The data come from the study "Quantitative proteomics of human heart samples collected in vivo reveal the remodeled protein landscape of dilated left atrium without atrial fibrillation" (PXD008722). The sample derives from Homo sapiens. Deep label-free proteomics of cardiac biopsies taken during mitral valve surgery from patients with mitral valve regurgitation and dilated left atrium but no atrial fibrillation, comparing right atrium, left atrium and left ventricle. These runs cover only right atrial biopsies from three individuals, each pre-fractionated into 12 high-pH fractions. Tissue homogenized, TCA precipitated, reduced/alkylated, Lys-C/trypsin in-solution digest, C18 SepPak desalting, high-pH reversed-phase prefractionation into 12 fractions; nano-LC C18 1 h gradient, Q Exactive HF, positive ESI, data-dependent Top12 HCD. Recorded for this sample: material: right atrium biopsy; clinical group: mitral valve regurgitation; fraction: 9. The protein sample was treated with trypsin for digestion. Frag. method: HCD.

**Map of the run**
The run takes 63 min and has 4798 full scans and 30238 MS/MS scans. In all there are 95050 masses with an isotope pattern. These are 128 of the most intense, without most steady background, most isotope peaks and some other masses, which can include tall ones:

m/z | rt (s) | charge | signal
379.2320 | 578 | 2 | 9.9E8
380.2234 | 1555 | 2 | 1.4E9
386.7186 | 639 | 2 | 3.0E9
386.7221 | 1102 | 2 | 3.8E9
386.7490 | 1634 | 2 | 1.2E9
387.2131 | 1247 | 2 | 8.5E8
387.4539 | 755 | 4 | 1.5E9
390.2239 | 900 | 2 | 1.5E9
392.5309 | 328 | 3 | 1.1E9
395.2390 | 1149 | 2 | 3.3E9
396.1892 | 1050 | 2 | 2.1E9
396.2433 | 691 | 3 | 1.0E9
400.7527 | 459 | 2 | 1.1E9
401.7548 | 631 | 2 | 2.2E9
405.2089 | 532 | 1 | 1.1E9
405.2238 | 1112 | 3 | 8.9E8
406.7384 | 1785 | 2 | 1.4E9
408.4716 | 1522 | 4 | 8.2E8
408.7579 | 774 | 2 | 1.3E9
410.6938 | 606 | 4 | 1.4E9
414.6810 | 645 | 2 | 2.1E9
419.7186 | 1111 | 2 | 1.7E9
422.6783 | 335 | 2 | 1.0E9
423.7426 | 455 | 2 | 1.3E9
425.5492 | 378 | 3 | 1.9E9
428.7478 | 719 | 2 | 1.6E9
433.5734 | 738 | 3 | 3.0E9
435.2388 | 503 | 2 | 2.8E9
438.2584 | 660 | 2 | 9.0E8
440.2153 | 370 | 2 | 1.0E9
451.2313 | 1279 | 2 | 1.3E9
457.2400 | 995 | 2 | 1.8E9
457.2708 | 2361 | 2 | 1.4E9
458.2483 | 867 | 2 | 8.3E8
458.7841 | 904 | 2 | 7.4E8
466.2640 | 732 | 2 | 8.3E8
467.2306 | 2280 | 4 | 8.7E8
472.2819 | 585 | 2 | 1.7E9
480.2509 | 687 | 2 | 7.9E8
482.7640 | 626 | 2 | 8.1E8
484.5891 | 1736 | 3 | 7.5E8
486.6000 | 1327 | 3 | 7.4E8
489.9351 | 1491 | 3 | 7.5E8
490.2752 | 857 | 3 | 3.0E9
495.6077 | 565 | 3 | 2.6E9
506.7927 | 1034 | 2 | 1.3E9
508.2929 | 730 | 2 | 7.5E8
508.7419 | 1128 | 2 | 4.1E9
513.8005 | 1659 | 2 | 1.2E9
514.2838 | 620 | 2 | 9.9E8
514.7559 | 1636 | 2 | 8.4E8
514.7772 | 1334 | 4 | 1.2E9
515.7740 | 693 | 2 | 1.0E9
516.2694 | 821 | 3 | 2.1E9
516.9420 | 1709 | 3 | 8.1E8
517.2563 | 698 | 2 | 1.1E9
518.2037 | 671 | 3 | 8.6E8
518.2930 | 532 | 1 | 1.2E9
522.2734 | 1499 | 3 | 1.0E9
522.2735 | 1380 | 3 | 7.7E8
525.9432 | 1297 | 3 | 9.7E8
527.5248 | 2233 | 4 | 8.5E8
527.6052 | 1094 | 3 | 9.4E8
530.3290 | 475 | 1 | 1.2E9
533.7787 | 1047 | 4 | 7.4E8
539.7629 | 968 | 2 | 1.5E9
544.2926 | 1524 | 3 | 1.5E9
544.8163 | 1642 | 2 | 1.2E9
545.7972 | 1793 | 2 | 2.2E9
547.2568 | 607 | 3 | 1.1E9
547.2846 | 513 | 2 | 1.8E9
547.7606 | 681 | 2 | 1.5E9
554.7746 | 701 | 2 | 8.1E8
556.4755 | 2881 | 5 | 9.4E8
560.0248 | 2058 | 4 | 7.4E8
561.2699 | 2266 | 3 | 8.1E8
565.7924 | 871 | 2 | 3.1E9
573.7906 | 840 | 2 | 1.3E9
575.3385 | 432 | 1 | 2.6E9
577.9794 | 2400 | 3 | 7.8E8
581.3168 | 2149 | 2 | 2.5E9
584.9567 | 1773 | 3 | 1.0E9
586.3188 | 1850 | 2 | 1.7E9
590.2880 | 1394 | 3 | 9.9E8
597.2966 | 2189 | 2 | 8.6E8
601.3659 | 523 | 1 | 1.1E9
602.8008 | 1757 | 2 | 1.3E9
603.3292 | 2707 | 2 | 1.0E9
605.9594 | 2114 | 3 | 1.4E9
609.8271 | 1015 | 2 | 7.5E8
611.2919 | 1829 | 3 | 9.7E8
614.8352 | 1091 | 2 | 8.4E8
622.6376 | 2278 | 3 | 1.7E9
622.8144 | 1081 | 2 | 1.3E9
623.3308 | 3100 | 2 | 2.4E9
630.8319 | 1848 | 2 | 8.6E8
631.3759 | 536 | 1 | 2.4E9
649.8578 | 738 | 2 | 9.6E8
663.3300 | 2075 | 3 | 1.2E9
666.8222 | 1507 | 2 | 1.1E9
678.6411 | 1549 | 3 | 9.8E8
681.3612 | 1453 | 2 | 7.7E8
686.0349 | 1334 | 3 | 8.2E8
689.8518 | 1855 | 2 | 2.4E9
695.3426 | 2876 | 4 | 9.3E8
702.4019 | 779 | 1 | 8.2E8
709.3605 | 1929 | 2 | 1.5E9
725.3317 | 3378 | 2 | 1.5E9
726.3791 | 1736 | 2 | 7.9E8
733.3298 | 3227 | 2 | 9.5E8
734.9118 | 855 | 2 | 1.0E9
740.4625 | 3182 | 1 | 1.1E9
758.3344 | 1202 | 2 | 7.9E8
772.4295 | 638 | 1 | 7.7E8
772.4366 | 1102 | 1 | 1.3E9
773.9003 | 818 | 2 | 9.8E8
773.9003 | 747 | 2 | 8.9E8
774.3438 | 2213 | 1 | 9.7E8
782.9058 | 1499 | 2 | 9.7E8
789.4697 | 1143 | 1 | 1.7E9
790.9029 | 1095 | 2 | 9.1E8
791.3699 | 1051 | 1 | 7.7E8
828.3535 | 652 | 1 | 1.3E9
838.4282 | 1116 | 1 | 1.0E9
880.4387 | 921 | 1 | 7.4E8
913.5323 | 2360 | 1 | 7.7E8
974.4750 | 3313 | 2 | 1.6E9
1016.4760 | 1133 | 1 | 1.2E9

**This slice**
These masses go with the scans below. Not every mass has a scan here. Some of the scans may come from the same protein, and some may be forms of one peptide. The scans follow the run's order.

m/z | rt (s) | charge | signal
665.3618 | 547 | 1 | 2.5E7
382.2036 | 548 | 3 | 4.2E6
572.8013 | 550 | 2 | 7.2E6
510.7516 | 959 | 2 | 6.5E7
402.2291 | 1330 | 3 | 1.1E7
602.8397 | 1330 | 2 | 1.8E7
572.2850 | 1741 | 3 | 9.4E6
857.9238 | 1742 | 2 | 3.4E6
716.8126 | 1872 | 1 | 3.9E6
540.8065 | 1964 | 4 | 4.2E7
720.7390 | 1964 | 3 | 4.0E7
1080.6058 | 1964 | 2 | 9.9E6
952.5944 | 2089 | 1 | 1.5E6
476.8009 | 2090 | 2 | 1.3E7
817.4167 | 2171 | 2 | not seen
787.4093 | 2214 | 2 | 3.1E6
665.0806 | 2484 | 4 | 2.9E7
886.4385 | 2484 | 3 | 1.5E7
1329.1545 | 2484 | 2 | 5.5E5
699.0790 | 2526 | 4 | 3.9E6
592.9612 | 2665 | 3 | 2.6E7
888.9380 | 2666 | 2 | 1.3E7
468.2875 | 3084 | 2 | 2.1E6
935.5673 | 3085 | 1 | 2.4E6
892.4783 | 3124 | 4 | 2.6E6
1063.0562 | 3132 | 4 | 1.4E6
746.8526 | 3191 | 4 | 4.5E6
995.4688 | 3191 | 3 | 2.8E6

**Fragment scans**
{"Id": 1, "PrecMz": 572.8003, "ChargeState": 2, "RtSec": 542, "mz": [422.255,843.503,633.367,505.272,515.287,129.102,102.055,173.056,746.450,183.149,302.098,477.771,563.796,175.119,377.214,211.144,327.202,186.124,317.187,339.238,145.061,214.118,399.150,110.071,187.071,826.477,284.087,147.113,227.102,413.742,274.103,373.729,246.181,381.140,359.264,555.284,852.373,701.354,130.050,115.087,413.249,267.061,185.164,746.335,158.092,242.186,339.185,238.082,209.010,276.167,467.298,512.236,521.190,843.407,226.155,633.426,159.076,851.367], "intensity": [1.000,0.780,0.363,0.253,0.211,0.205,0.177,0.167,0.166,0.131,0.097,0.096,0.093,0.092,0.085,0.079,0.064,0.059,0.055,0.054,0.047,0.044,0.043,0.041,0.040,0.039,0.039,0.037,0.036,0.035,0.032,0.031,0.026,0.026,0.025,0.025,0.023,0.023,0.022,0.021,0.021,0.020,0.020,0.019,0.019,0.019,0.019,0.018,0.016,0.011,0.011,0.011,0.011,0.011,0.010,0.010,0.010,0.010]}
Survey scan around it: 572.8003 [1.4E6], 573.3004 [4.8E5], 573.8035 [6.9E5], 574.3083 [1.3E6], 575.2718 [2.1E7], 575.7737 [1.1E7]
Call: DGEPLKQTTR - 99%
Ions assigned:
175.12 y_1
276.17 y_2
377.21 y_3
505.27 y_4
633.37 y_5
317.19 y_5 2+
746.45 y_6
373.73 y_6 2+
843.50 y_7
422.26 y_7 2+
515.29 y_9 2+
173.06 b_2
302.10 b_3
399.15 b_4
512.24 b_5
158.09 y_1-NH3
826.48 y_7-NH3
413.25 y_7-H2O 2+
413.74 y_7-NH3 2+
477.77 y_8-H2O 2+
284.09 b_3-H2O
381.14 b_4-H2O
145.06 a_2
274.10 a_3
563.80 precursor-H2O 2+
159.08 GE-CO internal
183.15 PL-CO internal
187.07 GE internal
211.14 PL internal
227.10 EP internal
242.19 LK internal
339.24 PLK internal
467.30 PLKQ internal
102.06 imm. E

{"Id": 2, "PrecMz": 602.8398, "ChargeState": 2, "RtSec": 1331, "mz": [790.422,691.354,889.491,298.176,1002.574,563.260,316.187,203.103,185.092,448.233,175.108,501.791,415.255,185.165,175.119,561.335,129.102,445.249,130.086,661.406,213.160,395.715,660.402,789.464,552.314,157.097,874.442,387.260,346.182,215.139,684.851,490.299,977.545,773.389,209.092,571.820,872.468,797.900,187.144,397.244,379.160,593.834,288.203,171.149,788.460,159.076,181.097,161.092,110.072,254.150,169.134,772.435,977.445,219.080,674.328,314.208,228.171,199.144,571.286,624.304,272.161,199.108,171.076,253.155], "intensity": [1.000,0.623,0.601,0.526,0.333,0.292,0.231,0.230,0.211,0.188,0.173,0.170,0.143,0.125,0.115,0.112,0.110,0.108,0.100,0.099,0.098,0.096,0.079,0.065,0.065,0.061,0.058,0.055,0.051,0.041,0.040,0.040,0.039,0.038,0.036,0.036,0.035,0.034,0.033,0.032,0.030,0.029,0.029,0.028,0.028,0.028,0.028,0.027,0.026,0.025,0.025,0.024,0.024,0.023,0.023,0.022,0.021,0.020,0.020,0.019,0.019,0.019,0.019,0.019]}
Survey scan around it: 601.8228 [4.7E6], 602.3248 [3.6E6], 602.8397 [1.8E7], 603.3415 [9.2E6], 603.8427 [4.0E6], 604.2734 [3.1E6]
Call: TTLVVKDC(cam)IR - 99%
Ions assigned:
175.12 y_1
288.20 y_2
448.23 y_3
563.26 y_4
691.35 y_5
346.18 y_5 2+
790.42 y_6
395.72 y_6 2+
889.49 y_7
445.25 y_7 2+
1002.57 y_8
501.79 y_8 2+
552.31 y_9 2+
203.10 b_2
316.19 b_3
415.26 b_4
674.33 y_5-NH3
773.39 y_6-NH3
872.47 y_7-NH3
185.09 b_2-H2O
298.18 b_3-H2O
397.24 b_4-H2O
175.11 a_2
387.26 a_4
593.83 precursor-H2O 2+
171.15 VV-CO internal
185.17 LV-CO internal
187.14 TL-CO internal
199.14 VV internal
213.16 LV internal
215.14 TL internal
228.17 VK internal
314.21 TLV internal
Probable second peptide in the scan: EPSTQVATTLR/2 at m/z 601.82, with y_4 490.30, y_5 561.34, y_6 660.40, y_7 788.46

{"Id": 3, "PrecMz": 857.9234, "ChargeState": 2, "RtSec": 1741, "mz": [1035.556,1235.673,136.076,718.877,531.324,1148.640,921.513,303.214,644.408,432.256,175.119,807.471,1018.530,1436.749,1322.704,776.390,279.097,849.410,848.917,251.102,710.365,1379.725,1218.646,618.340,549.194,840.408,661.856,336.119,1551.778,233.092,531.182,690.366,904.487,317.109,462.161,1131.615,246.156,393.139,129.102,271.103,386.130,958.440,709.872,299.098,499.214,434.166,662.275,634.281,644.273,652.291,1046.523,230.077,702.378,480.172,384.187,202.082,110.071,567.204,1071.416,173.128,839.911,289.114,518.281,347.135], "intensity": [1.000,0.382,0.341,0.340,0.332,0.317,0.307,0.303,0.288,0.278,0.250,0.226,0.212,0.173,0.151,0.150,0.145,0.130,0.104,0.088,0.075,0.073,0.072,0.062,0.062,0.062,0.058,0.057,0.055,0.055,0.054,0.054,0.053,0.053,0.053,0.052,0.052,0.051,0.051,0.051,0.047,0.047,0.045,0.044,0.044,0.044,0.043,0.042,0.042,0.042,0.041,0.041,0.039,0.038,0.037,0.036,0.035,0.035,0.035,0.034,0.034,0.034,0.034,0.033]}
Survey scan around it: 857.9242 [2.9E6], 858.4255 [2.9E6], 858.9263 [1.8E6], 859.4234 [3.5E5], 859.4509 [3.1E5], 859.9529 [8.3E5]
Call: YDGGSSINNYIVEKR - 99%
Ions assigned:
175.12 y_1
303.21 y_2
432.26 y_3
531.32 y_4
644.41 y_5
807.47 y_6
921.51 y_7
1035.56 y_8
518.28 y_8 2+
1148.64 y_9
1235.67 y_10
618.34 y_10 2+
1322.70 y_11
661.86 y_11 2+
1379.73 y_12
690.37 y_12 2+
1436.75 y_13
718.88 y_13 2+
1551.78 y_14
776.39 y_14 2+
279.10 b_2
336.12 b_3
393.14 b_4
480.17 b_5
567.20 b_6
904.49 y_7-NH3
1018.53 y_8-NH3
1131.62 y_9-NH3
1218.65 y_10-NH3
709.87 y_13-H2O 2+
710.37 y_13-NH3 2+
462.16 b_5-H2O
549.19 b_6-H2O
662.28 b_7-H2O
251.10 a_2
848.92 precursor-H2O 2+
849.41 precursor-NH3 2+
202.08 GGS internal
230.08 DGG internal
289.11 GGSS internal
317.11 DGGS internal
136.08 imm. Y

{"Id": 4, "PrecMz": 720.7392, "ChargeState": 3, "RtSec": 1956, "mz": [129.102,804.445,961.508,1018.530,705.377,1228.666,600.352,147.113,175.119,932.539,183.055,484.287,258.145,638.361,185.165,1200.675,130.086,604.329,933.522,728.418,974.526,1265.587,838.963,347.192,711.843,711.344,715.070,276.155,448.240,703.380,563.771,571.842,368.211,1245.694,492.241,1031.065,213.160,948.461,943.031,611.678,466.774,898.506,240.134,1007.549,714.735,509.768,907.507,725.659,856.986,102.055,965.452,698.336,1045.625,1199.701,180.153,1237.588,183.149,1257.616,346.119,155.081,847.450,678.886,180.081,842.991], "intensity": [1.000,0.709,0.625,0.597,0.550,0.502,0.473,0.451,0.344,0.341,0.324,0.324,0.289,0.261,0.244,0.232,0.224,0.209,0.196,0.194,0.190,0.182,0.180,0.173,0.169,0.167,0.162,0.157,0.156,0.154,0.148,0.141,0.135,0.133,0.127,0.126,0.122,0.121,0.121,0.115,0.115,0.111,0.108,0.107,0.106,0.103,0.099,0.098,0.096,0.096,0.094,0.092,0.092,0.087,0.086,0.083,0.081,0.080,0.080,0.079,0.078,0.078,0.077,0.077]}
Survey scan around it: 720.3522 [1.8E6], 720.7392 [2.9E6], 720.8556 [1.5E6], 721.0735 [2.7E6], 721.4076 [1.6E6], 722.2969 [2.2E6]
Call: VLDRPGPPEGPLKVTGVTAEK - 99%
Ions assigned:
147.11 y_1
276.16 y_2
347.19 y_3
448.24 y_4
604.33 y_6
705.38 y_7
804.45 y_8
932.54 y_9
466.77 y_9 2+
1045.63 y_10
571.84 y_11 2+
1199.70 y_12
600.35 y_12 2+
838.96 y_17 2+
611.68 y_18 3+
974.53 y_19 2+
1031.07 y_20 2+
213.16 b_2
484.29 b_4
638.36 b_6
368.21 b_7 2+
961.51 b_9
1018.53 b_10
509.77 b_10 2+
1228.67 b_12
678.89 b_13 2+
728.42 b_14 2+
856.99 b_17 2+
907.51 b_18 2+
943.03 b_19 2+
1007.55 b_20 2+
129.10 y_1-H2O
130.09 y_1-NH3
258.15 y_2-H2O
898.51 b_18-H2O 2+
185.17 a_2
1200.68 a_12
714.74 precursor-H2O 3+
155.08 PG internal
102.06 imm. E
715.07 precursor-H2O 3+ iso1

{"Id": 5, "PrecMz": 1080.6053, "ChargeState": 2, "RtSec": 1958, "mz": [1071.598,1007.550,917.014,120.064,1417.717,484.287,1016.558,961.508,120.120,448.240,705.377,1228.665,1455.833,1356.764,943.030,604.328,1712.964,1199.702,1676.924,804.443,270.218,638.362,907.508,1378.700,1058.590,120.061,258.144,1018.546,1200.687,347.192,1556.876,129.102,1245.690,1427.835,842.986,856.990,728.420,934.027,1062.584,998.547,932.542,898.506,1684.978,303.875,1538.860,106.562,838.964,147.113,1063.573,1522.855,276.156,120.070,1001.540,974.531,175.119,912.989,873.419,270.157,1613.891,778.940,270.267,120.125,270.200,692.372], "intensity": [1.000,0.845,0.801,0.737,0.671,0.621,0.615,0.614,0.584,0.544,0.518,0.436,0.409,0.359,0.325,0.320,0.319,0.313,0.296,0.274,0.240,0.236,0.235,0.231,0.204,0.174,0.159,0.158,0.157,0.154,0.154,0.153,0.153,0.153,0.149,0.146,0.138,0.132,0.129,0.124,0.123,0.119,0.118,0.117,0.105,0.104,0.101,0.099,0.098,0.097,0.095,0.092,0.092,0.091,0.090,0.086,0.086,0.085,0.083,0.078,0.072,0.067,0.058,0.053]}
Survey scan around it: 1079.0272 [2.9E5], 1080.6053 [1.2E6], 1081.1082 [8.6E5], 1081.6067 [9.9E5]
The same neutral mass as scan 4, in a different charge state and at about the same time. The peaks in common include that scan's y_4, y_6, y_7, y_8, y_9, y_12, y_17 2+ and y_19 2+.
Call: VLDRPGPPEGPLKVTGVTAEK - 99%
Ions assigned:
147.11 y_1
276.16 y_2
347.19 y_3
448.24 y_4
604.33 y_6
705.38 y_7
804.44 y_8
932.54 y_9
1199.70 y_12
1522.86 y_15
1676.92 y_17
838.96 y_17 2+
917.01 y_18 2+
974.53 y_19 2+
484.29 b_4
638.36 b_6
961.51 b_9
1228.67 b_12
1356.76 b_13
1455.83 b_14
728.42 b_14 2+
1556.88 b_15
778.94 b_15 2+
1613.89 b_16
1712.96 b_17
856.99 b_17 2+
907.51 b_18 2+
943.03 b_19 2+
1007.55 b_20 2+
129.10 y_1-H2O
258.14 y_2-H2O
1538.86 b_15-H2O
898.51 b_18-H2O 2+
934.03 b_19-H2O 2+
998.55 b_20-H2O 2+
1427.84 a_14
1684.98 a_17
1071.60 precursor-H2O 2+

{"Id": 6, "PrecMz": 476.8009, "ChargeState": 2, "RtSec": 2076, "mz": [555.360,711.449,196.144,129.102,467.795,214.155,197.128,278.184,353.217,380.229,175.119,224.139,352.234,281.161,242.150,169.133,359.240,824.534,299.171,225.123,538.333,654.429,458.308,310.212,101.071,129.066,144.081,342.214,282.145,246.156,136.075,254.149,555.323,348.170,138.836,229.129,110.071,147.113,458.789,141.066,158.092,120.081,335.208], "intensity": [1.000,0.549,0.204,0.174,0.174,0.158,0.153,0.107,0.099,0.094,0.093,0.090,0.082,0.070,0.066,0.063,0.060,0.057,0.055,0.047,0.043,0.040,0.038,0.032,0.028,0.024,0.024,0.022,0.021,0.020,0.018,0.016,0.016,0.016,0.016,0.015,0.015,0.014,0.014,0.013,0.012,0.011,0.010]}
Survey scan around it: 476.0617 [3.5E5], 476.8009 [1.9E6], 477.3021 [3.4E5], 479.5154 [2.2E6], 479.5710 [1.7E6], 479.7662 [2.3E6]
Call: QLGVPVIAR - 99%
Ions assigned:
175.12 y_1
246.16 y_2
359.24 y_3
458.31 y_4
555.36 y_5
278.18 y_5 2+
654.43 y_6
711.45 y_7
824.53 y_8
242.15 b_2
299.17 b_3
158.09 y_1-NH3
229.13 y_2-NH3
342.21 y_3-NH3
538.33 y_5-NH3
224.14 b_2-H2O
225.12 b_2-NH3
281.16 b_3-H2O
282.15 b_3-NH3
380.23 b_4-H2O
101.07 a_1
214.16 a_2
467.80 precursor-H2O 2+
169.13 VP-CO internal
197.13 VP internal
254.15 GVP internal
310.21 PVI internal
353.22 GVPV internal

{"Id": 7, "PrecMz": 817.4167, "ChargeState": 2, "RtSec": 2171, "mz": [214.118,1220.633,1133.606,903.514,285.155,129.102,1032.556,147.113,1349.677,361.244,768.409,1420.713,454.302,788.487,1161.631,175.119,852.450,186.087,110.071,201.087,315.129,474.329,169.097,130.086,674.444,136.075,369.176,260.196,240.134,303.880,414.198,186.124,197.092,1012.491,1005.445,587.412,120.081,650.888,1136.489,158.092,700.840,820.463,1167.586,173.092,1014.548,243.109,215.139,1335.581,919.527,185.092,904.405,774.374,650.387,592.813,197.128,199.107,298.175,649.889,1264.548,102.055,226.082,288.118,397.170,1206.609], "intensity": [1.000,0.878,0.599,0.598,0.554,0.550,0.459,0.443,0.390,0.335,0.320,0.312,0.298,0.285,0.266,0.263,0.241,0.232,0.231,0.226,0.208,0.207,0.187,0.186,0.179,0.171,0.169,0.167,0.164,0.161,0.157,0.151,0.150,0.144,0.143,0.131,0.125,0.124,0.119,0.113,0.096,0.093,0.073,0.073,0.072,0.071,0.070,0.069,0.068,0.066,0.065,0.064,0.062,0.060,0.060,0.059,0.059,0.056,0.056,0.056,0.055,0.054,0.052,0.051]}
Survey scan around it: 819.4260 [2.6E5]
Call: VNAESTEN(deam)NSLLTIK - 95%
Ions assigned:
147.11 y_1
260.20 y_2
361.24 y_3
474.33 y_4
587.41 y_5
674.44 y_6
788.49 y_7
903.51 y_8
1032.56 y_9
1133.61 y_10
1220.63 y_11
1349.68 y_12
1420.71 y_13
214.12 b_2
285.16 b_3
414.20 b_4
129.10 y_1-H2O
130.09 y_1-NH3
1014.55 y_9-H2O
197.09 b_2-NH3
397.17 b_4-NH3
186.12 a_2
158.09 NA-CO internal
173.09 AE-CO internal
186.09 NA internal
197.13 LT-H2O internal
201.09 AE internal
215.14 LT internal
288.12 AES internal
315.13 NAE internal
102.06 imm. E

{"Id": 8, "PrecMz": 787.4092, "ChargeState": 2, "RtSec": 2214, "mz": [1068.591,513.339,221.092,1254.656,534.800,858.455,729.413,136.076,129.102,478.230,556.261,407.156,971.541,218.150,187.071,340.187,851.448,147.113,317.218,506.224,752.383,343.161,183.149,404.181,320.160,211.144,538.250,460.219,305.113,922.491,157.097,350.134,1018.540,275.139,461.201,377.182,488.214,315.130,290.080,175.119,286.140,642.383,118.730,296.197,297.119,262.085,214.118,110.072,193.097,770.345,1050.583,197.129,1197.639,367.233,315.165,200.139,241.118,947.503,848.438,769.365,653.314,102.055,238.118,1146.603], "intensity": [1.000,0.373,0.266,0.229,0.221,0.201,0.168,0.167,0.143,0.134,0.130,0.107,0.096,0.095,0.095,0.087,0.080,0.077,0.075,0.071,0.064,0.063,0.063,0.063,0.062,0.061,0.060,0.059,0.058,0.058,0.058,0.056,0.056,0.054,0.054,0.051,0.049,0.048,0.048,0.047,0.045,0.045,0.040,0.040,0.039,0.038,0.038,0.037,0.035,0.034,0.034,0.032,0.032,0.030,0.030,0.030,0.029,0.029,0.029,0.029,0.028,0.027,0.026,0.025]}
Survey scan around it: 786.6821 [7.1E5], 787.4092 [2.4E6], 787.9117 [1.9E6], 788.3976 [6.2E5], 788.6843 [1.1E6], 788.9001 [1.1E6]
Call: YGVGEPLESEPVVAK - 99%
Ions assigned:
147.11 y_1
218.15 y_2
317.22 y_3
513.34 y_5
642.38 y_6
729.41 y_7
858.46 y_8
971.54 y_9
1068.59 y_10
534.80 y_10 2+
1197.64 y_11
1254.66 y_12
221.09 b_2
320.16 b_3
377.18 b_4
506.22 b_5
129.10 y_1-H2O
200.14 y_2-H2O
1050.58 y_10-H2O
488.21 b_5-H2O
193.10 a_2
478.23 a_5
157.10 GV internal
183.15 PL-CO internal
187.07 GE internal
197.13 PV internal
211.14 PL internal
214.12 GVG internal
286.14 VGE internal
296.20 PVV internal
340.19 EPL internal
343.16 GVGE internal
367.23 PVVA internal
556.26 PLESE internal
653.31 PLESEP internal
102.06 imm. E
136.08 imm. Y

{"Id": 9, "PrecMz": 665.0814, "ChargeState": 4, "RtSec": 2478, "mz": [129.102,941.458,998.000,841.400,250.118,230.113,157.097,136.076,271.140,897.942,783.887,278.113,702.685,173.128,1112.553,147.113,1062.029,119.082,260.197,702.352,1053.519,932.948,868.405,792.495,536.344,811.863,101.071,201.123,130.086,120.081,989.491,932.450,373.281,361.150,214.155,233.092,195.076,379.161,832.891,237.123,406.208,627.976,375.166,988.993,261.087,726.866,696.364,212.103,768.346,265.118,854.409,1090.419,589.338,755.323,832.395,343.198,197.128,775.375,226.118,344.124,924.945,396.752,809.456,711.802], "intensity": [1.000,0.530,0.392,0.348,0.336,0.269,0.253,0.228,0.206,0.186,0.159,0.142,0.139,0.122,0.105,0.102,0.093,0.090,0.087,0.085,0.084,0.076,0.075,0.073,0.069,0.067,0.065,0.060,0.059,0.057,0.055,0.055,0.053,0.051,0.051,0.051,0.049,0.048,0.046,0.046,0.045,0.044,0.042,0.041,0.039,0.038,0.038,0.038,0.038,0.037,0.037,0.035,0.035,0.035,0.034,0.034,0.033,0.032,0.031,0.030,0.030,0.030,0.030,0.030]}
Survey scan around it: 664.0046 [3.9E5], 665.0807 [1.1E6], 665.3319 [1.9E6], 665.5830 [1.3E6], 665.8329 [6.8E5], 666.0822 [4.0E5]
Call: GVNYTQLSIDNC(cam)DRNDAGKYILK - 99%
Ions assigned:
147.11 y_1
260.20 y_2
373.28 y_3
536.34 y_4
792.50 y_7
396.75 y_7 2+
589.34 y_10 2+
726.87 y_12 2+
783.89 y_13 2+
841.40 y_14 2+
897.94 y_15 2+
941.46 y_16 2+
627.98 y_16 3+
998.00 y_17 2+
1062.03 y_18 2+
1112.55 y_19 2+
157.10 b_2
271.14 b_3
130.09 y_1-NH3
775.38 y_13-NH3 2+
832.40 y_14-H2O 2+
832.89 y_14-NH3 2+
932.45 y_16-H2O 2+
932.95 y_16-NH3 2+
988.99 y_17-H2O 2+
989.49 y_17-NH3 2+
1053.52 y_18-NH3 2+
129.10 a_2
173.13 LS-CO internal
201.12 LS internal
212.10 TQ-H2O internal
230.11 TQ internal
237.12 YT-CO internal
250.12 NY-CO internal
265.12 YT internal
278.11 NY internal
343.20 TQL internal
361.15 NYT-H2O internal
379.16 NYT internal
101.07 imm. Q
136.08 imm. Y

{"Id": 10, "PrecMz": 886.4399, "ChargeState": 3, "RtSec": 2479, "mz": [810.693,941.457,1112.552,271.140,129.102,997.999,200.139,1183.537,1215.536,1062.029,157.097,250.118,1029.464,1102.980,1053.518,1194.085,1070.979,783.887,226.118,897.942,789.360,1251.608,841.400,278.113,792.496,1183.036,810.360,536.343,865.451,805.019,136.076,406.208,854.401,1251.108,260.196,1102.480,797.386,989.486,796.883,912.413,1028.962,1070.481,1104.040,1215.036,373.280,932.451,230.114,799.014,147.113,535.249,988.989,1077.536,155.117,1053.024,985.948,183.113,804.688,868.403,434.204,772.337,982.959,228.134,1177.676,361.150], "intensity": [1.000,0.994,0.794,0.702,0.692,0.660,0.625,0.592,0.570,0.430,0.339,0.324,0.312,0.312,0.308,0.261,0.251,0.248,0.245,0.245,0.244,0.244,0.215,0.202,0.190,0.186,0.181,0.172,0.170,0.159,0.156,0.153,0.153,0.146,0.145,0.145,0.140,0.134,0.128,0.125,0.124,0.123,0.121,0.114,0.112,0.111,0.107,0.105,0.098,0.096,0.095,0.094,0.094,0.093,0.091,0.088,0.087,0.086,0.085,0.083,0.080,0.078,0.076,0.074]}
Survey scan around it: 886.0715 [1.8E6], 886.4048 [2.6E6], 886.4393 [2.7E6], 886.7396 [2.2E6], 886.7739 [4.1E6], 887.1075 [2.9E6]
The same neutral mass as scan 9, at another charge and at about the same time. Recurring here: scan 9's y_7, y_13 2+, y_14 2+, y_15 2+, y_16 2+, y_17 2+, y_18 2+ and y_19 2+.
Call: GVNYTQLSIDNC(cam)DRNDAGKYILK - 99%
Ions assigned:
147.11 y_1
260.20 y_2
373.28 y_3
536.34 y_4
792.50 y_7
1177.68 y_10
783.89 y_13 2+
841.40 y_14 2+
897.94 y_15 2+
941.46 y_16 2+
998.00 y_17 2+
1062.03 y_18 2+
1112.55 y_19 2+
1194.09 y_20 2+
1251.11 y_21 2+
157.10 b_2
271.14 b_3
434.20 b_4
535.25 b_5
932.45 y_16-H2O 2+
988.99 y_17-H2O 2+
989.49 y_17-NH3 2+
1053.02 y_18-H2O 2+
1053.52 y_18-NH3 2+
1104.04 y_19-NH3 2+
810.36 b_14-NH3 2+
129.10 a_2
406.21 a_4
230.11 TQ internal
250.12 NY-CO internal
278.11 NY internal
136.08 imm. Y
1251.61 y_21 2+ iso1

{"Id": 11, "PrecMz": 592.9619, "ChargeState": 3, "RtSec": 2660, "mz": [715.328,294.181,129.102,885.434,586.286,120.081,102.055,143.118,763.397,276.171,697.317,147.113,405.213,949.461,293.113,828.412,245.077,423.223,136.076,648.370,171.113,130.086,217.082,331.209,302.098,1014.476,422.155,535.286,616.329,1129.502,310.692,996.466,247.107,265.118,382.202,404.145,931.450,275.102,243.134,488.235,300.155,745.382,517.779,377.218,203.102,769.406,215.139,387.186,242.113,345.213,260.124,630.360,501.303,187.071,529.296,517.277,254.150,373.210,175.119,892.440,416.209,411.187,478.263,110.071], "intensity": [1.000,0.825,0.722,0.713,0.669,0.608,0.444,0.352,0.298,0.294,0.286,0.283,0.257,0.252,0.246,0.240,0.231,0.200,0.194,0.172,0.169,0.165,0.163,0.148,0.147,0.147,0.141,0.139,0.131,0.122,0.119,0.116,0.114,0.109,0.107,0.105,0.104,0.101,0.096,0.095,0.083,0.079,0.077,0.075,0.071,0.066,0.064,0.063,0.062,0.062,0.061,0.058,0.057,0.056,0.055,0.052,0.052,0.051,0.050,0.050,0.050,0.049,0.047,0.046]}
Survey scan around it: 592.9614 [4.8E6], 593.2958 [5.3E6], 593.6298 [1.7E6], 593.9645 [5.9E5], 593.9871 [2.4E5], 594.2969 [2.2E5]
Call: FKTTGLDEGLEYEFK - 99%
Ions assigned:
147.11 y_1
294.18 y_2
423.22 y_3
586.29 y_4
715.33 y_5
828.41 y_6
885.43 y_7
1014.48 y_8
1129.50 y_9
276.17 b_2
377.22 b_3
478.26 b_4
535.29 b_5
648.37 b_6
763.40 b_7
382.20 b_7 2+
892.44 b_8
949.46 b_9
129.10 y_1-H2O
130.09 y_1-NH3
405.21 y_3-H2O
697.32 y_5-H2O
996.47 y_8-H2O
517.28 b_5-H2O
630.36 b_6-H2O
745.38 b_7-H2O
931.45 b_9-H2O
143.12 GL-CO internal
171.11 GL internal
187.07 EG internal
203.10 TT internal
215.14 LE-CO internal
217.08 DE-CO internal
242.11 TTG-H2O internal
243.13 LE internal
245.08 DE internal
260.12 TTG internal
265.12 EY-CO internal
275.10 EY-H2O internal
293.11 EY internal
300.16 EGL internal
302.10 DEG internal
373.21 TTGL internal
387.19 TGLD internal
404.15 EYE-H2O internal
422.16 EYE internal
102.06 imm. E
120.08 imm. F
136.08 imm. Y

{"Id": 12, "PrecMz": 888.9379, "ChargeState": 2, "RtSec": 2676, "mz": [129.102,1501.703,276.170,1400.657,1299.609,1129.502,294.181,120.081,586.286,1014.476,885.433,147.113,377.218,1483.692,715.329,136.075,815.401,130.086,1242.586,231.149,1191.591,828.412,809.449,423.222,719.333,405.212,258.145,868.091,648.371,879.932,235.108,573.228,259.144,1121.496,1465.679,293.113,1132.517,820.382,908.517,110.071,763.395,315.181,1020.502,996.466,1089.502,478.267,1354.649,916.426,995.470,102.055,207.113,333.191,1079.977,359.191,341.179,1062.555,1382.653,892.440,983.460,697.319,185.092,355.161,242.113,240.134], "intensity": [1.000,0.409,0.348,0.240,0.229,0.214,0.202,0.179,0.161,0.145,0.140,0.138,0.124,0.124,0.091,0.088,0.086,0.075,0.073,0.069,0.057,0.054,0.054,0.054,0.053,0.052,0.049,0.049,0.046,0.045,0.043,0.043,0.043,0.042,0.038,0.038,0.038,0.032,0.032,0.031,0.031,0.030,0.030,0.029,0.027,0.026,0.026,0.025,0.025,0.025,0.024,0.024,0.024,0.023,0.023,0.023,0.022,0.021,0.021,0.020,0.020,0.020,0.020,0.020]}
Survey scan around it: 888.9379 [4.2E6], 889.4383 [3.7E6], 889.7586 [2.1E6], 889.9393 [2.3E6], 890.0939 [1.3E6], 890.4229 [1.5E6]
Same neutral mass as scan 11, at another charge and at about the same time. Shared peaks include that scan's y_2, y_3, y_4, y_5, y_6, y_7, y_8 and y_9.
Call: FKTTGLDEGLEYEFK - 99%
Ions assigned:
147.11 y_1
294.18 y_2
423.22 y_3
586.29 y_4
715.33 y_5
828.41 y_6
885.43 y_7
1014.48 y_8
1129.50 y_9
1242.59 y_10
1299.61 y_11
1400.66 y_12
1501.70 y_13
815.40 y_14 2+
276.17 b_2
377.22 b_3
478.27 b_4
648.37 b_6
763.40 b_7
892.44 b_8
1191.59 b_11
1354.65 b_12
1483.69 b_13
129.10 y_1-H2O
130.09 y_1-NH3
405.21 y_3-H2O
697.32 y_5-H2O
996.47 y_8-H2O
1382.65 y_12-H2O
259.14 b_2-NH3
1465.68 b_13-H2O
879.93 precursor-H2O 2+
293.11 EY internal
102.06 imm. E
120.08 imm. F
136.08 imm. Y

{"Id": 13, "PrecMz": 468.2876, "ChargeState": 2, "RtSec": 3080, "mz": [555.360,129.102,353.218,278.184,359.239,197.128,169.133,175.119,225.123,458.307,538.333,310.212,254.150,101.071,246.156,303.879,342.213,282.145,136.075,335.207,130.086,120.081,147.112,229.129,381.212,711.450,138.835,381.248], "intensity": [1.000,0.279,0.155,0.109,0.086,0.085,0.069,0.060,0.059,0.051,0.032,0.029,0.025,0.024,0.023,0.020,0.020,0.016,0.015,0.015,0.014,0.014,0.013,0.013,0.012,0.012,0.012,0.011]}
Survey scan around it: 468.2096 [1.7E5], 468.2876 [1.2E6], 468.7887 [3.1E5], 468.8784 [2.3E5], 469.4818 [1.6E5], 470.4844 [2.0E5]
Compared with scan 6, the neutral mass is about 17.03 Da lighter. Shared peaks include that scan's y_1, y_2, y_3, y_4, y_5, y_5 2+ and y_7. Shifted by that mass: scan 6's b_2 to 225.12, b_3 to 282.15.
Call: (pyro)-QLGVPVIAR - 99%
Ions assigned:
175.12 y_1
246.16 y_2
359.24 y_3
458.31 y_4
555.36 y_5
278.18 y_5 2+
711.45 y_7
225.12 b_2
282.15 b_3
381.21 b_4
229.13 y_2-NH3
342.21 y_3-NH3
538.33 y_5-NH3
197.13 a_2
254.15 a_3
353.22 a_4
310.21 PVI internal
381.25 PVIA internal
101.07 imm. Q

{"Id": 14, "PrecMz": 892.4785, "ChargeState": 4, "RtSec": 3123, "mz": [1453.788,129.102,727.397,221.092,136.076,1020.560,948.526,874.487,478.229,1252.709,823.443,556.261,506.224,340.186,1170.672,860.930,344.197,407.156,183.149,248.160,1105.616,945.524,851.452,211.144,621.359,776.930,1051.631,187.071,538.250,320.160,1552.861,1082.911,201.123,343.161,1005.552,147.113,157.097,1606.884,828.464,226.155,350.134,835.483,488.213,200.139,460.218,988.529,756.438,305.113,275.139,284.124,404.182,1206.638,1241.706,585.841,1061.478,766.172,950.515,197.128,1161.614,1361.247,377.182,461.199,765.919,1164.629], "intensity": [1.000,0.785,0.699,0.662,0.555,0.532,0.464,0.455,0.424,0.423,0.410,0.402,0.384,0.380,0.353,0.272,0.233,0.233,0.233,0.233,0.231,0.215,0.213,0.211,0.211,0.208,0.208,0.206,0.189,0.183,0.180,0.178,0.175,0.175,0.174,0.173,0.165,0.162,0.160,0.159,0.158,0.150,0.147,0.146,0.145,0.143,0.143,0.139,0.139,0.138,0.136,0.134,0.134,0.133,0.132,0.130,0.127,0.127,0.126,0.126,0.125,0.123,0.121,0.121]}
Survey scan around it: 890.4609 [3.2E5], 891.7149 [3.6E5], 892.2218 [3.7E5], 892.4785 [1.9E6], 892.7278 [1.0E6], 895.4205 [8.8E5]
Call: YGVGEPLESEPVVAKNPFVVPDAPKAPEVTTVTK as its M+2 isotope - 90%
Ions assigned:
147.11 y_1
248.16 y_2
874.49 y_8
945.52 y_9
1170.67 y_11
585.84 y_11 2+
1241.71 y_12
621.36 y_12 2+
1453.79 y_14
727.40 y_14 2+
1552.86 y_15
776.93 y_15 2+
948.53 y_18 2+
1005.55 y_19 2+
1252.71 y_24 2+
835.48 y_24 3+
950.52 y_27 3+
1020.56 y_29 3+
221.09 b_2
320.16 b_3
377.18 b_4
506.22 b_5
1061.48 b_10
129.10 y_1-H2O
488.21 b_5-H2O
478.23 a_5
157.10 GV internal
183.15 PL-CO internal
187.07 GE internal
197.13 PV internal
200.14 AK internal
201.12 VT internal
211.14 PL internal
226.16 PK internal
284.12 GEP internal
340.19 EPL internal
343.16 GVGE internal
344.20 PFV internal
556.26 PLESE internal
136.08 imm. Y

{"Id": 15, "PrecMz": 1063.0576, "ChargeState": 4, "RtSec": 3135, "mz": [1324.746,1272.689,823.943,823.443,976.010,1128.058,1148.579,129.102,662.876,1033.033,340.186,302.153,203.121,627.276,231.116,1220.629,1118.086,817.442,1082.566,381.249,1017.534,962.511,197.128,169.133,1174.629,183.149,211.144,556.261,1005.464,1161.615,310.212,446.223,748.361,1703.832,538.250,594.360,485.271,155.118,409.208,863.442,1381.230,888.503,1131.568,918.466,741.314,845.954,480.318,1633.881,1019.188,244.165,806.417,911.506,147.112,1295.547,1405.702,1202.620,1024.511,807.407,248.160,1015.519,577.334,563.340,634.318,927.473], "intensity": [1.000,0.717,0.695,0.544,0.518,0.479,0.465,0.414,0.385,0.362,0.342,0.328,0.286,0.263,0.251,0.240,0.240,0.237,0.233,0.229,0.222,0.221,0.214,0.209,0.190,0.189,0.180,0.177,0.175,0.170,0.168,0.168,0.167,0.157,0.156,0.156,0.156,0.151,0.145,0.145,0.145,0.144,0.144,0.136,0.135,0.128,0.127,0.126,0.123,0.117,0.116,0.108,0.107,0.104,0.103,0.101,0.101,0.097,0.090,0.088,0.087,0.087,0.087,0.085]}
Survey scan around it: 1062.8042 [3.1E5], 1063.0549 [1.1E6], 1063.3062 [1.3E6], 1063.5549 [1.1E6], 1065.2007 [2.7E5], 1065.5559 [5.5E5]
Call: VMAVNKYGVGEPLESEPVLAVNPYGPPDPPKNPEVTTITK as its M+2 isotope - 99%
Ions assigned:
147.11 y_1
248.16 y_2
563.34 y_5
888.50 y_8
1324.75 y_12
662.88 y_12 2+
1633.88 y_15
817.44 y_15 2+
845.95 y_16 2+
976.01 y_18 2+
1033.03 y_19 2+
1082.57 y_20 2+
1118.09 y_21 2+
1174.63 y_22 2+
1272.69 y_24 2+
231.12 b_2
302.15 b_3
806.42 b_7
863.44 b_8
962.51 b_9
1148.58 b_11
1703.83 b_16
129.10 y_1-H2O
1024.51 y_19-NH3 2+
203.12 a_2
169.13 PV-CO internal
183.15 PL-CO internal
197.13 PV internal
211.14 PL internal
310.21 PVL internal
340.19 EPL internal
381.25 PVLA internal
480.32 PVLAV internal
556.26 PLESE internal
594.36 PVLAVN internal
627.28 PYGPPD internal

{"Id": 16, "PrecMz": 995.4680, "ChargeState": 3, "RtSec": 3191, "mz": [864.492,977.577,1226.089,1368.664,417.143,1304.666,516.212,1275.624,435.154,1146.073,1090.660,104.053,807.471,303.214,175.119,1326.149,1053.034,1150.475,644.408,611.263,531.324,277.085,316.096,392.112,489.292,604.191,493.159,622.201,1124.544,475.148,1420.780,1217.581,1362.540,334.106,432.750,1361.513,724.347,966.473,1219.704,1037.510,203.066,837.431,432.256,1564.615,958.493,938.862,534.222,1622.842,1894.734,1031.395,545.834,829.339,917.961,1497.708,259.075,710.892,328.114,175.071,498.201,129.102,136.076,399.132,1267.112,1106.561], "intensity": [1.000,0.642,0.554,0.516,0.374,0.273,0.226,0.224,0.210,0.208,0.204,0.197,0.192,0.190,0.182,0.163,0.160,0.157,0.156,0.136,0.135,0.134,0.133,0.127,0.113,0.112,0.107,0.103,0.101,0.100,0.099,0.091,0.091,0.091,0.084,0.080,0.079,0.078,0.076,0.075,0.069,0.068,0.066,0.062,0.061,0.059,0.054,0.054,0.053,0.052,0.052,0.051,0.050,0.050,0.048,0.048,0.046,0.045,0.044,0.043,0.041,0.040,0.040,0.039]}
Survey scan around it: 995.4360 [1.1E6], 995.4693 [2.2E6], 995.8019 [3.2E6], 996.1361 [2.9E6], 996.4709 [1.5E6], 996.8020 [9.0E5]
Call: DSMTVC(cam)WNRPDSDGGSEIIGYIVEKR - 99%
Ions assigned:
175.12 y_1
303.21 y_2
432.26 y_3
531.32 y_4
644.41 y_5
807.47 y_6
864.49 y_7
432.75 y_7 2+
977.58 y_8
489.29 y_8 2+
1090.66 y_9
545.83 y_9 2+
1219.70 y_10
1420.78 y_13
710.89 y_13 2+
1622.84 y_15
917.96 y_17 2+
1053.03 y_19 2+
1146.07 y_20 2+
1226.09 y_21 2+
1275.62 y_22 2+
1326.15 y_23 2+
203.07 b_2
334.11 b_3
435.15 b_4
534.22 b_5
1150.48 b_9
1564.62 b_13
1894.73 b_17
1217.58 y_21-NH3 2+
1267.11 y_22-NH3 2+
316.10 b_3-H2O
417.14 b_4-H2O
516.21 b_5-H2O
938.86 b_17-H2O 2+
175.07 a_2
104.05 imm. M
136.08 imm. Y

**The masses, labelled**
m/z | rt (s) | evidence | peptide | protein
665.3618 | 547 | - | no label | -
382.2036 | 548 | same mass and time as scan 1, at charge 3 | DGEPLKQTTR | TTN
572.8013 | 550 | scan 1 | DGEPLKQTTR | TTN
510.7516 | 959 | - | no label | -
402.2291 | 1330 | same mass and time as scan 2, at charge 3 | TTLVVKDC(cam)IR | TTN
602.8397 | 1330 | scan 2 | TTLVVKDC(cam)IR | TTN
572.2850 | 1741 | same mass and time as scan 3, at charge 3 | YDGGSSINNYIVEKR | TTN
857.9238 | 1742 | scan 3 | YDGGSSINNYIVEKR | TTN
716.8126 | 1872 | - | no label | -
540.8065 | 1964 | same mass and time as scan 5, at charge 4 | VLDRPGPPEGPLKVTGVTAEK | TTN
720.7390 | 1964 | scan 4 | VLDRPGPPEGPLKVTGVTAEK | TTN
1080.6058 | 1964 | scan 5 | VLDRPGPPEGPLKVTGVTAEK | TTN
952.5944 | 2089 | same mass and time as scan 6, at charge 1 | QLGVPVIAR | TTN
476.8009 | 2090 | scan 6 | QLGVPVIAR | TTN
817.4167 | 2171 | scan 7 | VNAESTEN(deam)NSLLTIK | TTN
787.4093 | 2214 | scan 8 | YGVGEPLESEPVVAK | TTN
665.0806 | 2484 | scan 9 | GVNYTQLSIDNC(cam)DRNDAGKYILK | TTN
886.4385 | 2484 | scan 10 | GVNYTQLSIDNC(cam)DRNDAGKYILK | TTN
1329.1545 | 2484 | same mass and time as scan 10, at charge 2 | GVNYTQLSIDNC(cam)DRNDAGKYILK | TTN
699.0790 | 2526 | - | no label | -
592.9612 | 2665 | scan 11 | FKTTGLDEGLEYEFK | TTN
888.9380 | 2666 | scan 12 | FKTTGLDEGLEYEFK | TTN
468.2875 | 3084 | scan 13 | (pyro)-QLGVPVIAR | TTN
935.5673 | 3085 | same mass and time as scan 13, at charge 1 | (pyro)-QLGVPVIAR | TTN
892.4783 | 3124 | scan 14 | YGVGEPLESEPVVAKNPFVVPDAPKAPEVTTVTK as its M+2 isotope | TTN
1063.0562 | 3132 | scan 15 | VMAVNKYGVGEPLESEPVLAVNPYGPPDPPKNPEVTTITK as its M+2 isotope | TTN
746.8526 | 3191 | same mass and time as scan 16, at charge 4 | DSMTVC(cam)WNRPDSDGGSEIIGYIVEKR | TTN
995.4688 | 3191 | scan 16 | DSMTVC(cam)WNRPDSDGGSEIIGYIVEKR | TTN

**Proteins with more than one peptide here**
- Scans 1, 2, 3, 4, 5, 6, 7, 8, 9, 10, 11, 12, 13, 14, 15 and 16: 12 peptides of Titin (TTN, Q8WZ42). These scans cover residues 22556-22595, 23121-23135, 23194-23208, 23644-23677, 24760-24785, 25001-25023, 25275-25284, 25491-25505, 25691-25700, 25725-25745 and 26308-26316 of its 34350 residues.